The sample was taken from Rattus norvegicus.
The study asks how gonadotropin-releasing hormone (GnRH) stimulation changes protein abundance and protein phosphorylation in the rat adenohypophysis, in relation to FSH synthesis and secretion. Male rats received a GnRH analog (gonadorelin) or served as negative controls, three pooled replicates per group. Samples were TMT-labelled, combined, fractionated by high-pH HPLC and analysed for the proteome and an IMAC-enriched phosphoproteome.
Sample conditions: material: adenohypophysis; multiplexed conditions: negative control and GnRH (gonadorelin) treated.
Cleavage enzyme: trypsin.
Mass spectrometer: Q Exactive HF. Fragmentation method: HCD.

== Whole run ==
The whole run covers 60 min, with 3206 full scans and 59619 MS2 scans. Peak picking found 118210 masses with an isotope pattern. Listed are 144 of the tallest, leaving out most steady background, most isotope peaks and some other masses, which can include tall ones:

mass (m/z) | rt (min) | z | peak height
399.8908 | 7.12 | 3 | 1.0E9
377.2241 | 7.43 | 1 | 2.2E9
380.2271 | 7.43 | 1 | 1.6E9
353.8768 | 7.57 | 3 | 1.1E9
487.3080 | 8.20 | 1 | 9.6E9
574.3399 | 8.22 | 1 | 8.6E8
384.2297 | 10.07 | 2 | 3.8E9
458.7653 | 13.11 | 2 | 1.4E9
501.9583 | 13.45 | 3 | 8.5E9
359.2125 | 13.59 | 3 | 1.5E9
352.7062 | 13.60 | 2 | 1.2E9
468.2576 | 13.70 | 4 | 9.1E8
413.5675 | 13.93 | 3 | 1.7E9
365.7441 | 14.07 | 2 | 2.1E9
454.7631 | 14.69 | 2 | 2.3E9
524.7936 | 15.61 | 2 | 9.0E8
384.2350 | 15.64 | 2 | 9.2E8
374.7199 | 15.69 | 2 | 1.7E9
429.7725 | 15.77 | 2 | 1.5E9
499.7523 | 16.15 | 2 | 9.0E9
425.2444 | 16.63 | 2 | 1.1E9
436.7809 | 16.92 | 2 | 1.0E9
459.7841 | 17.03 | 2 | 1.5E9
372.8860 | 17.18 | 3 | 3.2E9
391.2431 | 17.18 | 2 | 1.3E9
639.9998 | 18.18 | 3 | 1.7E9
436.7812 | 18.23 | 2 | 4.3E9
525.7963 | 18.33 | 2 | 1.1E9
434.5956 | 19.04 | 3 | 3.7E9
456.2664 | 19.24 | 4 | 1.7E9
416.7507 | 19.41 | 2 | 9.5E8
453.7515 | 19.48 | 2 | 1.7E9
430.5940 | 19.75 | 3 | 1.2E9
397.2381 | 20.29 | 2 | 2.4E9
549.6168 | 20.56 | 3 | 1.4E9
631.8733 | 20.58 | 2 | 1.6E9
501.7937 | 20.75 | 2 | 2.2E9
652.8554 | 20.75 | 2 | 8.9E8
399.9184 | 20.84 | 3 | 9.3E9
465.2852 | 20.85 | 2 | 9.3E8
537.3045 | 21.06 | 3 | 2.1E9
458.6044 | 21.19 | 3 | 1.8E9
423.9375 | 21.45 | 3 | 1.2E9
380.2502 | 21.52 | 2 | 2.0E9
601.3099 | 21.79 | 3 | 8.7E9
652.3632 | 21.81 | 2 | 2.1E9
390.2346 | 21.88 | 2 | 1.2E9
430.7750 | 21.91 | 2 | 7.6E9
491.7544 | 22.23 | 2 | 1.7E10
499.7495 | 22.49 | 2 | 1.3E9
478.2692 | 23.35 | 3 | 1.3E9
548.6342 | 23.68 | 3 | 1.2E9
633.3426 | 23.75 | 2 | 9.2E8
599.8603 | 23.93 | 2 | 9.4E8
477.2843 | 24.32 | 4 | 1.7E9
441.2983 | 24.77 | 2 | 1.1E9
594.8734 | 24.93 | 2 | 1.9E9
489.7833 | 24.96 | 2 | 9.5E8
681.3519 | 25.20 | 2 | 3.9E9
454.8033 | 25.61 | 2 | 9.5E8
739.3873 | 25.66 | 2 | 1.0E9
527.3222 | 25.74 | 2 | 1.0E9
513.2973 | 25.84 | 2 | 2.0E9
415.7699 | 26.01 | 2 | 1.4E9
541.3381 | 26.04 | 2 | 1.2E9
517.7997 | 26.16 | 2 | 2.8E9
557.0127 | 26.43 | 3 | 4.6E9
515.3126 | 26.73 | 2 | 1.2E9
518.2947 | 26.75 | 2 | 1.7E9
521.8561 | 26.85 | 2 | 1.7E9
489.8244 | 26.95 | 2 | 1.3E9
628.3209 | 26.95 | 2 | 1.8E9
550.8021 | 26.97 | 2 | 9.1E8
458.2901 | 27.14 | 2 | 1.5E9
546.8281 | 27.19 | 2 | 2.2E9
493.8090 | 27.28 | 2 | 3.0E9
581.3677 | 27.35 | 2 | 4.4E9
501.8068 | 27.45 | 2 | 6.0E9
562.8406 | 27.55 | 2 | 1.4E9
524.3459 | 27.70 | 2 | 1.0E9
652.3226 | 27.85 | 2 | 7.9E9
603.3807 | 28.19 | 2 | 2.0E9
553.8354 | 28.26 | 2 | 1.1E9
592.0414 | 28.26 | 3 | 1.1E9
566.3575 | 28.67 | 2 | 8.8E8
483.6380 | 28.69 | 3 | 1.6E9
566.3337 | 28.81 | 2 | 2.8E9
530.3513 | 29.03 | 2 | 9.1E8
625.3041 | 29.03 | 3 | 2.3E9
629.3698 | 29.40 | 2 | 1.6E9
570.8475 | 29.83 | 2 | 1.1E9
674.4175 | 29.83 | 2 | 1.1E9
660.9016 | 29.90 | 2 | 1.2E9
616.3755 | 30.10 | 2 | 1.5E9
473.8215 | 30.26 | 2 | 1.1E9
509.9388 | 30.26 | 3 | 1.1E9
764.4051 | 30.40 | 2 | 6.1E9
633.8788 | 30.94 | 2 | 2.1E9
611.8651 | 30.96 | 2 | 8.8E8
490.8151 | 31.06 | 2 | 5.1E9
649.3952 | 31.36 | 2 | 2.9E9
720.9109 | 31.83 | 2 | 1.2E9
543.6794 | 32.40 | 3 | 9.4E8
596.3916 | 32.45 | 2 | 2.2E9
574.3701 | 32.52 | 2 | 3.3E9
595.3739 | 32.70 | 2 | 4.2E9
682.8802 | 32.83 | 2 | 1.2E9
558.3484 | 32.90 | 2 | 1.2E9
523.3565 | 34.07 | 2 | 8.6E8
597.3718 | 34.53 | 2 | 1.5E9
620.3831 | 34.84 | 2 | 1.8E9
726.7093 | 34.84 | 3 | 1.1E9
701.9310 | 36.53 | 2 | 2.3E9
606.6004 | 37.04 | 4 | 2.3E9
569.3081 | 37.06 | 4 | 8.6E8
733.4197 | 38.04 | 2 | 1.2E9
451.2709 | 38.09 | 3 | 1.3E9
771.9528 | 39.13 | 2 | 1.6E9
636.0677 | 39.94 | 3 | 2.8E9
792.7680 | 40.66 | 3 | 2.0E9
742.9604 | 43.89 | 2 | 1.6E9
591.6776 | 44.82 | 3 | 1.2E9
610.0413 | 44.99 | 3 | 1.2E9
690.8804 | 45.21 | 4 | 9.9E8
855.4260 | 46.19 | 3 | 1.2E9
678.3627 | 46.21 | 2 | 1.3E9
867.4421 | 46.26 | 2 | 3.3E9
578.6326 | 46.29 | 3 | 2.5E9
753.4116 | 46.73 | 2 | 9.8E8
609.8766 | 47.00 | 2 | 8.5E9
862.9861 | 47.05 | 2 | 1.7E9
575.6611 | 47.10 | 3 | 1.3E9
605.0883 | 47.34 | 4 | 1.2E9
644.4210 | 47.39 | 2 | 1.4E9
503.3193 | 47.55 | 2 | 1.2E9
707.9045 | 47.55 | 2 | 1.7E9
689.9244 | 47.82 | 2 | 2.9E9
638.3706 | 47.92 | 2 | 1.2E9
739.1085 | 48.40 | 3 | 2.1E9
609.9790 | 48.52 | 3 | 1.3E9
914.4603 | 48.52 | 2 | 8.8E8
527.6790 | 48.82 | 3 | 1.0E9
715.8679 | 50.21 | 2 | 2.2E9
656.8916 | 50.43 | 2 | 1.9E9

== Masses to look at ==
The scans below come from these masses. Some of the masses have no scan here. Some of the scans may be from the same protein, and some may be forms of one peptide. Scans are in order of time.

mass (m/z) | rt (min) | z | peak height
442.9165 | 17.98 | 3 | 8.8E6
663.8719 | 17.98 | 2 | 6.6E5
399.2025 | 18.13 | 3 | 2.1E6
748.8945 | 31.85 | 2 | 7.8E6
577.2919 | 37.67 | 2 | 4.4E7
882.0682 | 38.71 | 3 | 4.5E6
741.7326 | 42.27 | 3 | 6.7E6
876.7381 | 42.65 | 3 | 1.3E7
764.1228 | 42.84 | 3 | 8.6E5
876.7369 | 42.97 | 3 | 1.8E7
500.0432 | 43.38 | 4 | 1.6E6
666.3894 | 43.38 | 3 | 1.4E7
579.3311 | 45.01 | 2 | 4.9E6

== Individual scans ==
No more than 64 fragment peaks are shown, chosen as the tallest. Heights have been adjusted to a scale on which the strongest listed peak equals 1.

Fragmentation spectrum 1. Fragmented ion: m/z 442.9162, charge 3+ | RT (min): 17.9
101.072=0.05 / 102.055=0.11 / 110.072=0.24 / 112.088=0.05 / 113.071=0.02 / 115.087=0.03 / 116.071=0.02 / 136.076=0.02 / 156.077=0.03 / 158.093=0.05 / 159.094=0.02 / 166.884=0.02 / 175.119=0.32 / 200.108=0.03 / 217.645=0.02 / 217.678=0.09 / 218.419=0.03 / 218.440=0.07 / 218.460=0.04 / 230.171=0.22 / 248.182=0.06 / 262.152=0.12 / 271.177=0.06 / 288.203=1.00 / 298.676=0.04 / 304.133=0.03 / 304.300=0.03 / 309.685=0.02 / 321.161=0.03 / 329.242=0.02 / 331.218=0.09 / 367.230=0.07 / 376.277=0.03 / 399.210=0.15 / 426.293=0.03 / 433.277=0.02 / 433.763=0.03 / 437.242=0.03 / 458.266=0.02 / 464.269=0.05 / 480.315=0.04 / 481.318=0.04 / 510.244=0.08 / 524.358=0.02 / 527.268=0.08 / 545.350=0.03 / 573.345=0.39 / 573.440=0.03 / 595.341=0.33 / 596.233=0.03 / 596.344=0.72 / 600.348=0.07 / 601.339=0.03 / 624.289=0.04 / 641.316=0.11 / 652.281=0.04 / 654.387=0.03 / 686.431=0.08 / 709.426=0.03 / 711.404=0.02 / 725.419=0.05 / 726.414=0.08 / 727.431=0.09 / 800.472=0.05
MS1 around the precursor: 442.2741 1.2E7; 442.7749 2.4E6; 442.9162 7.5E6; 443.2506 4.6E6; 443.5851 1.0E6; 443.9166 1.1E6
Labelled peaks:
m/z 175.119: y1 +R
m/z 262.152: y2 +S
m/z 399.210: y3 +H
m/z 200.108: y3 2+
m/z 527.268: y4 +Q
m/z 641.316: y5 +N
m/z 321.161: y5 2+
m/z 331.218: b1 +[TMT6plex]-T
m/z 573.345: b3 +LE
m/z 686.431: b4 +L
m/z 800.472: b5 +N
m/z 158.093: y1-NH3
m/z 510.244: y4-NH3
m/z 624.289: y5-NH3
m/z 426.293: b2-H2O
m/z 545.350: a3
m/z 437.242: p-NH3 3+
m/z 101.072: Imm-Q
m/z 102.055: Imm-E
m/z 110.072: Imm-H
m/z 112.088: Imm-R-NH3
m/z 230.171: tag ion
Assignment: [TMT6plex]-TLELNQHSR [very strong, 99%]
Protein: Acetyl-CoA carboxylase 1 (Acaca, P11497)

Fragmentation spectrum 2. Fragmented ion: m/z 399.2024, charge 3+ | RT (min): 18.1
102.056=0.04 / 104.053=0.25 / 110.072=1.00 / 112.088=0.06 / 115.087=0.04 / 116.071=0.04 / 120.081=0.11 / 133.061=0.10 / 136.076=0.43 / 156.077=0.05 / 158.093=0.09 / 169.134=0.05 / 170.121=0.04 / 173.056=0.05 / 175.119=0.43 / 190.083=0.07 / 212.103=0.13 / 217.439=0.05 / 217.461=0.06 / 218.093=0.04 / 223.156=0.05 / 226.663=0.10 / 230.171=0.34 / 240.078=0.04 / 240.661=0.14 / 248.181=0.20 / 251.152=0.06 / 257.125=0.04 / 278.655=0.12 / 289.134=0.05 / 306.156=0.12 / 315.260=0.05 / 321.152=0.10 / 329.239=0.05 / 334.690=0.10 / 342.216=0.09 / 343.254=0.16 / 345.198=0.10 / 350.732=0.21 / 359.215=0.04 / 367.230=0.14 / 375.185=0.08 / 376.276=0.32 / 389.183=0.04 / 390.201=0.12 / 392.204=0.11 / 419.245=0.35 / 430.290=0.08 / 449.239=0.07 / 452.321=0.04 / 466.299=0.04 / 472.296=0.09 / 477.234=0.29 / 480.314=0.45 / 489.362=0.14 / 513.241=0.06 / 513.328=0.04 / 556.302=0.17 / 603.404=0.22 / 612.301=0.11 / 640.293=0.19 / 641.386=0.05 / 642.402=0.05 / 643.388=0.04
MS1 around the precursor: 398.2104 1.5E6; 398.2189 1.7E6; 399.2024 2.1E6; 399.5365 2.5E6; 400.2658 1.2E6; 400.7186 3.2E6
Labelled peaks:
m/z 175.119: y1 +R
m/z 306.156: y2 +M
m/z 419.245: y3 +L
m/z 556.302: y4 +H
m/z 278.655: y4 2+
m/z 390.201: b1 +[TMT6plex]-C[Carbamidomethyl]
m/z 477.234: b2 +S
m/z 640.293: b3 +Y
m/z 389.183: b4 2+ +H
m/z 158.093: y1-NH3
m/z 289.134: y2-NH3
m/z 449.239: a2
m/z 612.301: a3
m/z 223.156: internal HL-CO
m/z 251.152: internal HL
m/z 104.053: Imm-M
m/z 110.072: Imm-H
m/z 112.088: Imm-R-NH3
m/z 136.076: Imm-Y
m/z 230.171: tag ion
Assignment: [TMT6plex]-C[Carbamidomethyl]SYHLMR [very strong, 99%]
Protein: Eukaryotic translation initiation factor 4E family member 3 (Eif4e3, A0ABZ3NNP1)

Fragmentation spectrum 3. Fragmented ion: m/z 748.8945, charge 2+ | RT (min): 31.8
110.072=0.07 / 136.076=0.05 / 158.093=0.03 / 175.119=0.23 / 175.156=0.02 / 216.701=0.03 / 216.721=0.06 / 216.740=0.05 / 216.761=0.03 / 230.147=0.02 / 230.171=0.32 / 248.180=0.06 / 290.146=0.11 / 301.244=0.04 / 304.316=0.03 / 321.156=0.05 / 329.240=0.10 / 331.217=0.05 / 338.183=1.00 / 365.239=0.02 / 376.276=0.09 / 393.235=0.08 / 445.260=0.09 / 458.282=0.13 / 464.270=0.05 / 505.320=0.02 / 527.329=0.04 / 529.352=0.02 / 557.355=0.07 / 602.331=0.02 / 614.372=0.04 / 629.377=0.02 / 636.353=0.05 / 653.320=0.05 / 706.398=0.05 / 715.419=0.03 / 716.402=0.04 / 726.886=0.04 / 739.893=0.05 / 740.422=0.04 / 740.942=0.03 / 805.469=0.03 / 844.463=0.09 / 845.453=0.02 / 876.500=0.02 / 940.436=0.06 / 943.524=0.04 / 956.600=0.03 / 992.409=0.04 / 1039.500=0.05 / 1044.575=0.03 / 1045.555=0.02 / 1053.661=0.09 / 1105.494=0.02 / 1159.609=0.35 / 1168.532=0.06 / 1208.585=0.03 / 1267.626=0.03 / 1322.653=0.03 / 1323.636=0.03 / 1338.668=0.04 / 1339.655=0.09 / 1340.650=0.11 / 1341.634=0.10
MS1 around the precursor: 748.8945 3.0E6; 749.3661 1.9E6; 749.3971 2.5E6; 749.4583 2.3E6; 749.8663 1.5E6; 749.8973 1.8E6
Labelled peaks:
m/z 175.119: y1 +R
m/z 338.183: y2 +Y
m/z 653.320: y5 +VTD
m/z 940.436: y8 +GTE
m/z 1039.500: y9 +V
m/z 1168.532: y10 +E
m/z 329.240: b1 +[TMT6plex]-V
m/z 458.282: b2 +E
m/z 557.355: b3 +V
m/z 614.372: b4 +G
m/z 715.419: b5 +T
m/z 844.463: b6 +E
m/z 943.524: b7 +V
m/z 1044.575: b8 +T
m/z 1159.609: b9 +D
m/z 1322.653: b10 +Y
m/z 158.093: y1-NH3
m/z 321.156: y2-NH3
m/z 301.244: a1
m/z 529.352: a3
m/z 739.893: p-H2O 2+
m/z 136.076: Imm-Y
m/z 230.171: tag ion
Assignment: [TMT6plex]-VEVGTEVTDYR [very strong, 99%]
Protein: Acetyl-CoA carboxylase 1 (Acaca, P11497)
Probable second peptide in the scan: [TMT6plex]-YLAEVAC[Carbamidomethyl]GDDR (2+, m/z 749.37): y2 290.146, b4 706.398, b5 805.469, b6 876.500, y9 992.409, y10 1105.494, b9 1208.585

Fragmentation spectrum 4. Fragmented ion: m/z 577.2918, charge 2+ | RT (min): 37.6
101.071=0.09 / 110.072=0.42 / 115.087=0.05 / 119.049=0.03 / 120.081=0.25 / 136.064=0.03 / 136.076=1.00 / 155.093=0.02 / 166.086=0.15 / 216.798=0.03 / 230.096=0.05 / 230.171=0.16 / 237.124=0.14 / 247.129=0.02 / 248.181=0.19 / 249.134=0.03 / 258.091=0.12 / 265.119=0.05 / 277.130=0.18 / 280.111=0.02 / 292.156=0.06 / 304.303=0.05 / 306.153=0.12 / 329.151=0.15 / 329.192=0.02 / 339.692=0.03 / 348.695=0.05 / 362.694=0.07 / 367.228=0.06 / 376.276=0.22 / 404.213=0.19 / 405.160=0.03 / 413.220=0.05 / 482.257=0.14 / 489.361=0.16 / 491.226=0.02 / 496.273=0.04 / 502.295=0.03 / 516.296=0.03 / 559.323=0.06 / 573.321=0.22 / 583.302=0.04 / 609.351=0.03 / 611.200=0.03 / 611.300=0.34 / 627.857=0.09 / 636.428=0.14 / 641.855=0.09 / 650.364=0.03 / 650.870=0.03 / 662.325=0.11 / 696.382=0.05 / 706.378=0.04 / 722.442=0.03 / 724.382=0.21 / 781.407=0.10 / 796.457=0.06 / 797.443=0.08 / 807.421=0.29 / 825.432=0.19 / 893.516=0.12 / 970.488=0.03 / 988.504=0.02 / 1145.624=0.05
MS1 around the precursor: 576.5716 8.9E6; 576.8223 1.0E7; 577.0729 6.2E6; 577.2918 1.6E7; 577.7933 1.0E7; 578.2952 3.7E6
Labelled peaks:
m/z 166.086: y1 +F
m/z 329.151: y2 +Y
m/z 367.228: b1 +[TMT6plex]-H
m/z 482.257: b2 +D
m/z 611.300: b3 +E
m/z 724.382: b4 +L
m/z 362.694: b4 2+
m/z 825.432: b5 +T
m/z 413.220: b5 2+
m/z 988.504: b6 +Y
m/z 706.378: b4-H2O
m/z 807.421: b5-H2O
m/z 404.213: b5-H2O 2+
m/z 970.488: b6-H2O
m/z 583.302: a3
m/z 237.124: internal TY-CO
m/z 265.119: internal TY
m/z 110.072: Imm-H
m/z 120.081: Imm-F
m/z 136.076: Imm-Y
m/z 230.171: tag ion
Assignment: [TMT6plex]-HDELTYF [very strong, 99%]
Protein: Cystatin-B (Cstb, P01041)

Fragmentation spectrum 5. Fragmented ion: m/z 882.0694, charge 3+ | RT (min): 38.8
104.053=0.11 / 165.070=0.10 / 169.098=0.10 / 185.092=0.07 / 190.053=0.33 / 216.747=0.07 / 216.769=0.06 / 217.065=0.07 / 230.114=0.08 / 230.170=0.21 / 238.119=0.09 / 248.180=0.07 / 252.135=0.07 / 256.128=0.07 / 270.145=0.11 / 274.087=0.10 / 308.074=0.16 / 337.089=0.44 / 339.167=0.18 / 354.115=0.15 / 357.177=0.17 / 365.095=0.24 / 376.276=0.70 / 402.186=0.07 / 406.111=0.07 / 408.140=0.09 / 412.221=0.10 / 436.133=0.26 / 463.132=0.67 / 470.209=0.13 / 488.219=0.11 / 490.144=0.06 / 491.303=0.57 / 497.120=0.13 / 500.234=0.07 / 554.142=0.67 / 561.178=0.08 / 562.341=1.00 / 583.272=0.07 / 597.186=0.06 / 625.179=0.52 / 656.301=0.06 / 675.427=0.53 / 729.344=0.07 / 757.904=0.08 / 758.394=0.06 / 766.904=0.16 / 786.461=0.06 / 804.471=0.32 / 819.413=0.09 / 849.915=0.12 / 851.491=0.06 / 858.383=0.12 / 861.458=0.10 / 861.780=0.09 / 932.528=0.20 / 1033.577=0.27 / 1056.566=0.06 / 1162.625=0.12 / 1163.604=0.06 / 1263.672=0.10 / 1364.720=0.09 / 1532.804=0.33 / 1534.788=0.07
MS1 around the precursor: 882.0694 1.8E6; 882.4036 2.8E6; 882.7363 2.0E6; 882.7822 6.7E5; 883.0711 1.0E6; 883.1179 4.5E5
Labelled peaks:
m/z 376.276: y1 +K[TMT6plex]
m/z 491.303: y2 +D
m/z 562.341: y3 +A
m/z 675.427: y4 +I
m/z 804.471: y5 +E
m/z 932.528: y6 +Q
m/z 1033.577: y7 +T
m/z 1162.625: y8 +E
m/z 1263.672: y9 +T
m/z 1364.720: y10 +T
m/z 1532.804: y12 +PA
m/z 766.904: y12 2+
m/z 190.053: b1 +[Acetyl]-M[Oxidation]
m/z 337.089: b2 +M[Oxidation]
m/z 497.120: b3 +C[Carbamidomethyl]
m/z 554.142: b4 +G
m/z 625.179: b5 +A
m/z 786.461: y5-H2O
m/z 757.904: y12-H2O 2+
m/z 758.394: y12-NH3 2+
m/z 490.144: b4-CH4SO
m/z 561.178: b5-CH4SO
m/z 597.186: a5
m/z 169.098: internal AP
m/z 185.092: internal PS
m/z 230.114: internal TQ
m/z 238.119: internal APS-H2O
m/z 252.135: internal PAT-H2O
m/z 256.128: internal APS
m/z 270.145: internal PAT
m/z 308.074: internal M[Oxidation]C[Carbamidomethyl]
m/z 357.177: internal PSAT
m/z 365.095: internal M[Oxidation]C[Carbamidomethyl]G
m/z 436.133: internal M[Oxidation]C[Carbamidomethyl]GA
m/z 488.219: internal PSATM
m/z 500.234: internal PATTE
m/z 104.053: Imm-M
m/z 230.170: tag ion
Assignment: [Acetyl]-M[Oxidation]M[Oxidation]C[Carbamidomethyl]GAPSATMPATTETQEIADK[TMT6plex] [very strong, 99%]
Protein: Cystatin-B (Cstb, P01041)

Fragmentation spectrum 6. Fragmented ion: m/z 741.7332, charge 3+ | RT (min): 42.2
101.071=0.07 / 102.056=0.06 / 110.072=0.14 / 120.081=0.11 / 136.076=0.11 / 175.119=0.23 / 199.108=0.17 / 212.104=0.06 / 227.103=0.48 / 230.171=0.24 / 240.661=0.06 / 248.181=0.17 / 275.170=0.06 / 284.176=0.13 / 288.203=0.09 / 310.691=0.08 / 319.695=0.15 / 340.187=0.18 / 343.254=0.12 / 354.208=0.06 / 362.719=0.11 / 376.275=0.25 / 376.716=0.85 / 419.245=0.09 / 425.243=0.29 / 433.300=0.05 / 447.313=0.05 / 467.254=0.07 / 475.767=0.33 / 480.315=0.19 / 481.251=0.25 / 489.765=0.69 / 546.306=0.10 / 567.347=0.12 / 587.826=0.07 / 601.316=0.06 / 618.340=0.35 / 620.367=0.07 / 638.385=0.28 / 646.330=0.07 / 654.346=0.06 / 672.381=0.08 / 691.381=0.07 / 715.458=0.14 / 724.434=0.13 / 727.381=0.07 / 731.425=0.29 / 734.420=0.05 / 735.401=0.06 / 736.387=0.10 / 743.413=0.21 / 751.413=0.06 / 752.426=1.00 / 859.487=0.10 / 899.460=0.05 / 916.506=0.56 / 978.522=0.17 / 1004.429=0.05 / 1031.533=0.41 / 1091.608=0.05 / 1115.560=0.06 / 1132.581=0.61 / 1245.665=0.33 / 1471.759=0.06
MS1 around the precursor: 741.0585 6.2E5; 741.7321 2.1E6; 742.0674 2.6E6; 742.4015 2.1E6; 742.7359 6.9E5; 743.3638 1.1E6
Labelled peaks:
m/z 175.119: y1 +R
m/z 288.203: y2 +L
m/z 419.245: y3 +M
m/z 618.340: y5 +QA
m/z 731.425: y6 +I
m/z 859.487: y7 +Q
m/z 916.506: y8 +G
m/z 1031.533: y9 +D
m/z 1132.581: y10 +T
m/z 1245.665: y11 +L
m/z 1471.759: y13 +PE
m/z 736.387: y13 2+
m/z 343.254: b1 +[TMT6plex]-I
m/z 480.315: b2 +H
m/z 240.661: b2 2+
m/z 567.347: b3 +S
m/z 284.176: b3 2+
m/z 638.385: b4 +A
m/z 319.695: b4 2+
m/z 752.426: b5 +N
m/z 376.716: b5 2+
m/z 425.243: b6 2+ +P
m/z 978.522: b7 +E
m/z 489.765: b7 2+
m/z 1091.608: b8 +L
m/z 546.306: b8 2+
m/z 654.346: b10 2+ +TD
m/z 601.316: y5-NH3
m/z 1115.560: y10-NH3
m/z 727.381: y13-H2O 2+
m/z 275.170: b3-H2O 2+
m/z 620.367: b4-H2O
m/z 310.691: b4-H2O 2+
m/z 734.420: b5-H2O
m/z 735.401: b5-NH3
m/z 481.251: b7-NH3 2+
m/z 587.826: b9-H2O 2+
m/z 724.434: a5
m/z 199.108: internal PE-CO
m/z 212.104: internal NP
m/z 227.103: internal PE
m/z 340.187: internal PEL
m/z 101.071: Imm-Q
m/z 102.056: Imm-E
m/z 110.072: Imm-H
m/z 230.171: tag ion
Assignment: [TMT6plex]-IHSANPELTDGQIQAMLR [very strong, 99%]
Protein: Acetyl-CoA carboxylase 1 (Acaca, P11497)

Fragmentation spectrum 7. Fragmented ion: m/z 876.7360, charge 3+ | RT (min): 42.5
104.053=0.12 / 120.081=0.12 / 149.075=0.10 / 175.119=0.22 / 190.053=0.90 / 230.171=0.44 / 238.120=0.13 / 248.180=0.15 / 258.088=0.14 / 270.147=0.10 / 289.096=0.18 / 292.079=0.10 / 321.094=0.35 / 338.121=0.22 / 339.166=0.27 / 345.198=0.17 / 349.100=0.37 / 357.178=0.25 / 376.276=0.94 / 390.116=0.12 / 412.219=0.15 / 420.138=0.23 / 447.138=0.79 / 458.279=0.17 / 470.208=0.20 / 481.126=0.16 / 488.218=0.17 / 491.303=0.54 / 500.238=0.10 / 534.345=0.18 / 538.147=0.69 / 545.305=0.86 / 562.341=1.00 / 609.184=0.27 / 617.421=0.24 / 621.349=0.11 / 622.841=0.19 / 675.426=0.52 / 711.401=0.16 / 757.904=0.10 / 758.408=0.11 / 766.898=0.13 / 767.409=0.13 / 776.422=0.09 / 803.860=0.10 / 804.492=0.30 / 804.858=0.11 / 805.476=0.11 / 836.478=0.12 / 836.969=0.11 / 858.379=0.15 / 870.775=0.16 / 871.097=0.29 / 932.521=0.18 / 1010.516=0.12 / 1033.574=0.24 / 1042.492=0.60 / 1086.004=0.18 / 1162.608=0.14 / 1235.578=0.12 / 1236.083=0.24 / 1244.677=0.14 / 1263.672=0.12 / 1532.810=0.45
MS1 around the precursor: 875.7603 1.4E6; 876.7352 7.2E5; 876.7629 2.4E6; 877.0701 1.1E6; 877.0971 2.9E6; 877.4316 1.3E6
Relative to scan 5, the neutral mass is about 16.00 Da lighter. Recurring here: that scan's y3, y4, y6, y7, y8, y9, y12 and y12 2+. Shifted by that mass: scan 5's b2 to 321.094, b3 to 481.126, b4 to 538.147, b5 to 609.184.
Labelled peaks:
m/z 376.276: y1 +K[TMT6plex]
m/z 491.303: y2 +D
m/z 562.341: y3 +A
m/z 675.426: y4 +I
m/z 932.521: y6 +QE
m/z 1033.574: y7 +T
m/z 1162.608: y8 +E
m/z 1263.672: y9 +T
m/z 1532.810: y12 +PAT
m/z 766.898: y12 2+
m/z 1010.516: y17 2+
m/z 190.053: b1 +[Acetyl]-M[Oxidation]
m/z 321.094: b2 +M
m/z 481.126: b3 +C[Carbamidomethyl]
m/z 538.147: b4 +G
m/z 609.184: b5 +A
m/z 757.904: y12-H2O 2+
m/z 270.147: internal PAT
m/z 289.096: internal C[Carbamidomethyl]GA
m/z 292.079: internal MC[Carbamidomethyl]
m/z 349.100: internal MC[Carbamidomethyl]G
m/z 357.178: internal PSAT
m/z 420.138: internal MC[Carbamidomethyl]GA
m/z 488.218: internal PSATM
m/z 500.238: internal PATTE
m/z 104.053: Imm-M
m/z 230.171: tag ion
m/z 758.408: y12-H2O 2+ 13C
Assignment: [Acetyl]-M[Oxidation]MC[Carbamidomethyl]GAPSATMPATTETQEIADK[TMT6plex] [strong, 95%]
Protein: Cystatin-B (Cstb, P01041)

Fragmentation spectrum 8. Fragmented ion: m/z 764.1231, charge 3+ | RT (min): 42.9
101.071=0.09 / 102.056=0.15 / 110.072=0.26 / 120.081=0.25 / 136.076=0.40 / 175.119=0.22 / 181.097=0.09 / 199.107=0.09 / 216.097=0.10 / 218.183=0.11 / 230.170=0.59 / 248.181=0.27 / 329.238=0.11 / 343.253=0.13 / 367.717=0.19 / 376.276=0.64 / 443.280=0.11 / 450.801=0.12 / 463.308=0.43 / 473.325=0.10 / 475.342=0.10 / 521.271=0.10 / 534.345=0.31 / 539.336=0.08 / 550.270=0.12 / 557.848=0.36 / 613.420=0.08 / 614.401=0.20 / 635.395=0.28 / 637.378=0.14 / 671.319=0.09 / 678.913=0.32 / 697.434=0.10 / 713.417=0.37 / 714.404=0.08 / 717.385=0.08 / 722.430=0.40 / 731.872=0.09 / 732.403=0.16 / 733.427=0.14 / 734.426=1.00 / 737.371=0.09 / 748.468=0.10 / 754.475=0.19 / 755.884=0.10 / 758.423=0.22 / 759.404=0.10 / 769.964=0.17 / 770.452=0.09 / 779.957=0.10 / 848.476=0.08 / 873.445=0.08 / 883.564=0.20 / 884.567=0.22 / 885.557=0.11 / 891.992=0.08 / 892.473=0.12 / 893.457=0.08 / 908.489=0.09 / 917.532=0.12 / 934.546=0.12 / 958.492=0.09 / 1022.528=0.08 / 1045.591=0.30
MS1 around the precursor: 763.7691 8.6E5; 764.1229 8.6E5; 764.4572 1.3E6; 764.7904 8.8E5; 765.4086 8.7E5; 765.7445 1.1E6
Labelled peaks:
m/z 376.276: y1 +K[TMT6plex]
m/z 463.308: y2 +S
m/z 637.378: y4 +SS
m/z 734.426: y5 +P
m/z 367.717: y5 2+
m/z 934.546: y7 +SL
m/z 450.801: b4 2+
m/z 557.848: b6 2+ +VD
m/z 614.401: b7 2+ +L
m/z 678.913: b8 2+ +E
m/z 722.430: b9 2+ +S
m/z 1045.591: y8-H2O
m/z 883.564: b4-NH3
m/z 713.417: b9-H2O 2+
m/z 769.964: b10-H2O 2+
m/z 770.452: b10-NH3 2+
m/z 102.056: Imm-E
m/z 230.170: tag ion
m/z 884.567: b4-NH3 13C
Assignment: [TMT6plex]-K[TMT6plex]VVDVDLESLPSSSK[TMT6plex] [strong, 95%]
Protein: ERCC excision repair 5, endonuclease (Ercc5, D3ZTV2)

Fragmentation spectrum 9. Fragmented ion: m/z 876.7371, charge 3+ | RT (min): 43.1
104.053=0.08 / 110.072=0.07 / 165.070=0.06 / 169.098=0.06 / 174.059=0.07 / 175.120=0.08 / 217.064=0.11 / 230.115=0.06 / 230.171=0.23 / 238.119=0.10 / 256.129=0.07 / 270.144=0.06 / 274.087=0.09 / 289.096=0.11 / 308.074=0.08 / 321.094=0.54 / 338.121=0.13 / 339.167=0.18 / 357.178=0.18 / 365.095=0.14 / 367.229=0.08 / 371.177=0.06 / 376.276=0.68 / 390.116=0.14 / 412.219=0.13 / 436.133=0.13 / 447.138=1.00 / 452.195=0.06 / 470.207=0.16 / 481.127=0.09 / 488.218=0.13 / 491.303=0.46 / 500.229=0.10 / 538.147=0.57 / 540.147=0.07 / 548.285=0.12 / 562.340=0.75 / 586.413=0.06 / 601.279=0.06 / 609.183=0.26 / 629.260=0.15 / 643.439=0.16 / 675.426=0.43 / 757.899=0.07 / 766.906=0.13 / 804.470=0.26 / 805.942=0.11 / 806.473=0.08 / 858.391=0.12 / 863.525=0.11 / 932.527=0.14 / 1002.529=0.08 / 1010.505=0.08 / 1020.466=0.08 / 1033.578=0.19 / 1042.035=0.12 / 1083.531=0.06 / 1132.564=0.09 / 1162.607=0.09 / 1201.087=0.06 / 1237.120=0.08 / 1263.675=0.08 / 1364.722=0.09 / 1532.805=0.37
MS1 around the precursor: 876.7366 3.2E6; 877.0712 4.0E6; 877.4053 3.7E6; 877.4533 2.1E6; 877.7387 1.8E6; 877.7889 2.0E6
Same precursor as scan 7. A modification may sit on another residue here, which would move the fragments between the two sites. Shared peaks include scan 7's y4, y6, y7, y8, y9, y12, y12 2+ and y17 2+.
Labelled peaks:
m/z 376.276: y1 +K[TMT6plex]
m/z 491.303: y2 +D
m/z 562.340: y3 +A
m/z 675.426: y4 +I
m/z 804.470: y5 +E
m/z 932.527: y6 +Q
m/z 1033.578: y7 +T
m/z 1162.607: y8 +E
m/z 1263.675: y9 +T
m/z 1364.722: y10 +T
m/z 1532.805: y12 +PA
m/z 766.906: y12 2+
m/z 1010.505: y17 2+
m/z 174.059: b1 +[Acetyl]-M
m/z 321.094: b2 +M[Oxidation]
m/z 481.127: b3 +C[Carbamidomethyl]
m/z 538.147: b4 +G
m/z 609.183: b5 +A
m/z 757.899: y12-H2O 2+
m/z 169.098: internal AP
m/z 230.115: internal TQ
m/z 238.119: internal APS-H2O
m/z 256.129: internal APS
m/z 270.144: internal PAT
m/z 289.096: internal C[Carbamidomethyl]GA
m/z 308.074: internal M[Oxidation]C[Carbamidomethyl]
m/z 357.178: internal PSAT
m/z 365.095: internal M[Oxidation]C[Carbamidomethyl]G
m/z 436.133: internal M[Oxidation]C[Carbamidomethyl]GA
m/z 488.218: internal PSATM
m/z 104.053: Imm-M
m/z 230.171: tag ion
Assignment: [Acetyl]-MM[Oxidation]C[Carbamidomethyl]GAPSATMPATTETQEIADK[TMT6plex] [moderate, 80%] or [Acetyl]-M[Oxidation]MC[Carbamidomethyl]GAPSATMPATTETQEIADK[TMT6plex] [very weak, 15%]
The site of the modification is ambiguous.
Protein: Cystatin-B (Cstb, P01041)

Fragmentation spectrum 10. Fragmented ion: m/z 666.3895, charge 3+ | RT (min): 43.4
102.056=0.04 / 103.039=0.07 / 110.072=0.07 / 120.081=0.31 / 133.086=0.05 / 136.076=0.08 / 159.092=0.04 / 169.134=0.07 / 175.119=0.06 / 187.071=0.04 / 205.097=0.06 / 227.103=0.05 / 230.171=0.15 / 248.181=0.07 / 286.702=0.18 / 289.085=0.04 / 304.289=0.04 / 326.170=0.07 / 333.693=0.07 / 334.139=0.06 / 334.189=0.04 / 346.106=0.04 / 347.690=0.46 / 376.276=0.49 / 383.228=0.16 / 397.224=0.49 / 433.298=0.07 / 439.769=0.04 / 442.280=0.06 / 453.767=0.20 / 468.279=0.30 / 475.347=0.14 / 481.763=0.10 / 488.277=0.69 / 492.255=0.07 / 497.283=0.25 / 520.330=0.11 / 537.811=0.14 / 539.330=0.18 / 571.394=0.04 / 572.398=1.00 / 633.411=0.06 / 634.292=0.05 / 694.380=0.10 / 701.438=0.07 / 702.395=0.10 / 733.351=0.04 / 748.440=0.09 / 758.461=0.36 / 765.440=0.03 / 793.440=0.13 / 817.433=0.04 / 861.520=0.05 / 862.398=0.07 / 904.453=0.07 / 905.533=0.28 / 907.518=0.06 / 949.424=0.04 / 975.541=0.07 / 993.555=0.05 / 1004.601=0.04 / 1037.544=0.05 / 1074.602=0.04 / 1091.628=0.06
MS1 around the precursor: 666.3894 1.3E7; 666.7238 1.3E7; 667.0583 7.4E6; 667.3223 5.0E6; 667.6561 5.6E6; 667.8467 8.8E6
Labelled peaks:
m/z 376.276: y1 +K[TMT6plex]
m/z 475.347: y2 +V
m/z 572.398: y3 +P
m/z 286.702: y3 2+
m/z 701.438: y4 +E
m/z 758.461: y5 +G
m/z 905.533: y6 +F
m/z 1004.601: y7 +V
m/z 1091.628: y8 +S
m/z 765.440: y12 2+
m/z 468.279: b2 +[TMT6plex]-TH
m/z 694.380: b4 +PE
m/z 347.690: b4 2+
m/z 793.440: b5 +V
m/z 397.224: b5 2+
m/z 453.767: b6 2+ +I
m/z 993.555: b7 +S
m/z 497.283: b7 2+
m/z 975.541: b7-H2O
m/z 488.277: b7-H2O 2+
m/z 1074.602: b8-H2O
m/z 537.811: b8-H2O 2+
m/z 187.071: internal GE
m/z 205.097: internal FG
m/z 227.103: internal PE
m/z 326.170: internal PEV
m/z 334.139: internal FGE
m/z 102.056: Imm-E
m/z 110.072: Imm-H
m/z 120.081: Imm-F
m/z 230.171: tag ion
Assignment: [TMT6plex]-THPEVISVFGEPVK[TMT6plex] [very strong, 99%]
Protein: Mitochondrial import inner membrane translocase subunit Tim21 (Timm21, Q5U2X7)

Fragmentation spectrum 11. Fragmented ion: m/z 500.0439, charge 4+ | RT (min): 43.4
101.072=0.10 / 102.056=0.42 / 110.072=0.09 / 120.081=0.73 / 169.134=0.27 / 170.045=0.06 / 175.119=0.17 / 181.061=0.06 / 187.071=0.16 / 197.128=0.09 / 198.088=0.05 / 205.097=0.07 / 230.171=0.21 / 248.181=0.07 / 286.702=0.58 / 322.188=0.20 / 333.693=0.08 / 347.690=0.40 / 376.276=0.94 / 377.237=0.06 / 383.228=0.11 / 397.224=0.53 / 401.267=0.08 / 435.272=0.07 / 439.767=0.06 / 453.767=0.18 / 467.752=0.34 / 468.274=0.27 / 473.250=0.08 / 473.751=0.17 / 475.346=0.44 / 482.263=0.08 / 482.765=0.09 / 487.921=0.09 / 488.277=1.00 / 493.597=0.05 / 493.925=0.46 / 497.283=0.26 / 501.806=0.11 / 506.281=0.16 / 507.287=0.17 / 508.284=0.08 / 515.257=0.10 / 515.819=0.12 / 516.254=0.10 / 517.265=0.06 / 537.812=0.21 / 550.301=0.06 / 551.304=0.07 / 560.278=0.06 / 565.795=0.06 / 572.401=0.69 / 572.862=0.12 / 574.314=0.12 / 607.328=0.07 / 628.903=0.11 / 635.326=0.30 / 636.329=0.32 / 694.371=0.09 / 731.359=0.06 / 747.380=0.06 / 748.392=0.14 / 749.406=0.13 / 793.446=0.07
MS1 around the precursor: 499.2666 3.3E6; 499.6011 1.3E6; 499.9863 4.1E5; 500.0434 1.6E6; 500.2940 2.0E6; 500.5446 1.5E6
The same neutral mass as scan 10, in a different charge state and at about the same time. Recurring here: scan 10's b5, b5 2+, b6 2+, b7 2+, y1, y2, y3 and y3 2+.
Labelled peaks:
m/z 376.276: y1 +K[TMT6plex]
m/z 475.346: y2 +V
m/z 572.401: y3 +P
m/z 286.702: y3 2+
m/z 383.228: y12 4+
m/z 468.274: b2 +[TMT6plex]-TH
m/z 694.371: b4 +PE
m/z 347.690: b4 2+
m/z 793.446: b5 +V
m/z 397.224: b5 2+
m/z 453.767: b6 2+ +I
m/z 497.283: b7 2+ +S
m/z 488.277: b7-H2O 2+
m/z 537.812: b8-H2O 2+
m/z 169.134: internal PV-CO
m/z 187.071: internal GE
m/z 197.128: internal PV
m/z 205.097: internal FG
m/z 102.056: Imm-E
m/z 110.072: Imm-H
m/z 120.081: Imm-F
m/z 230.171: tag ion
Assignment: [TMT6plex]-THPEVISVFGEPVK[TMT6plex] [very strong, 99%]
Protein: Mitochondrial import inner membrane translocase subunit Tim21 (Timm21, Q5U2X7)

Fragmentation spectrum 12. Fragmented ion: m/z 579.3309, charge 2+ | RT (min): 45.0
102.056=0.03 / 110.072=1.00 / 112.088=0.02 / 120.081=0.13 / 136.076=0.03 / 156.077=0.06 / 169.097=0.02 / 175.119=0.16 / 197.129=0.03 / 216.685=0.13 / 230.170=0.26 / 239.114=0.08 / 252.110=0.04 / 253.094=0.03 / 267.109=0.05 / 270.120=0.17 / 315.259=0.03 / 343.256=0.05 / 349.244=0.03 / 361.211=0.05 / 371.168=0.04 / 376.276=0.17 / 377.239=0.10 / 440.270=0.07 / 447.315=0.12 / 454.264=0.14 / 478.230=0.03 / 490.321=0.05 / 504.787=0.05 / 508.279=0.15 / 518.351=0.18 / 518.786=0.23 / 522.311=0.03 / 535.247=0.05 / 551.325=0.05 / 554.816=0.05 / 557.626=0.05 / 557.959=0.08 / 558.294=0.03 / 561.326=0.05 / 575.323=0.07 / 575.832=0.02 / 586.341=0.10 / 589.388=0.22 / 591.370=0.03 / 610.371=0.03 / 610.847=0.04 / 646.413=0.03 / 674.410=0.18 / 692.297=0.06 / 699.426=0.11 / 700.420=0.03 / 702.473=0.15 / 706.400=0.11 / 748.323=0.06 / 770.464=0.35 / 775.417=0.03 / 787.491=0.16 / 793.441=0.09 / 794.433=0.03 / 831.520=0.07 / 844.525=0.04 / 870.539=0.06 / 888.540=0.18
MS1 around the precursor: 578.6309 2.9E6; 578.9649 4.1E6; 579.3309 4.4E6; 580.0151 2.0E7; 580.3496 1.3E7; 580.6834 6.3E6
Labelled peaks:
m/z 270.120: y2 +HN
m/z 371.168: y3 +T
m/z 377.239: b1 +[TMT6plex]-F
m/z 561.326: b3 +PS
m/z 674.410: b4 +L
m/z 787.491: b5 +L
m/z 888.540: b6 +T
m/z 252.110: y2-H2O
m/z 253.094: y2-NH3
m/z 349.244: a1
m/z 646.413: a4
m/z 110.072: Imm-H
m/z 120.081: Imm-F
m/z 230.170: tag ion
Assignment: [TMT6plex]-FPSLLTHN [strong, 95%]
Protein: Large ribosomal subunit protein uL1 (Rpl10a, P62907)

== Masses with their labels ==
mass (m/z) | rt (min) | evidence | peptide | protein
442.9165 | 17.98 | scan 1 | [TMT6plex]-TLELNQHSR | Acaca
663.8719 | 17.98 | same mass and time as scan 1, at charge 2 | [TMT6plex]-TLELNQHSR | Acaca
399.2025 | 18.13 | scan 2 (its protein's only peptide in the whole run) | [TMT6plex]-C[Carbamidomethyl]SYHLMR | Eif4e3 (rests on one peptide)
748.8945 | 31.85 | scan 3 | [TMT6plex]-VEVGTEVTDYR | Acaca
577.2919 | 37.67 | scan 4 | [TMT6plex]-HDELTYF | Cstb
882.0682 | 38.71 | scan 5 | [Acetyl]-M[Oxidation]M[Oxidation]C[Carbamidomethyl]GAPSATMPATTETQEIADK[TMT6plex] | Cstb
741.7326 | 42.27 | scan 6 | [TMT6plex]-IHSANPELTDGQIQAMLR | Acaca
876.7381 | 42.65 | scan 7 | [Acetyl]-M[Oxidation]MC[Carbamidomethyl]GAPSATMPATTETQEIADK[TMT6plex] | Cstb
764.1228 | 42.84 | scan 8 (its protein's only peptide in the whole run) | [TMT6plex]-K[TMT6plex]VVDVDLESLPSSSK[TMT6plex] | Ercc5 (rests on one peptide)
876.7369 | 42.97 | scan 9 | [Acetyl]-MM[Oxidation]C[Carbamidomethyl]GAPSATMPATTETQEIADK[TMT6plex] (site uncertain) | Cstb
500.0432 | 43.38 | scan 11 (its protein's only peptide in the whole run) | [TMT6plex]-THPEVISVFGEPVK[TMT6plex] | Timm21 (rests on one peptide)
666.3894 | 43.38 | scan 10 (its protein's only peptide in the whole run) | [TMT6plex]-THPEVISVFGEPVK[TMT6plex] | Timm21 (rests on one peptide)
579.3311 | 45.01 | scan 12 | [TMT6plex]-FPSLLTHN | Rpl10a

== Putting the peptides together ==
- Scans 1, 3 and 6: 3 peptides of Acetyl-CoA carboxylase 1 (Acaca, P11497). These scans cover residues 10-18, 1409-1419 and 2231-2248 of its 2345 residues.
- Scans 4, 5, 7 and 9: 2 peptides of Cystatin-B (Cstb, P01041). These scans cover residues 1-22 and 92-98 of its 98 residues.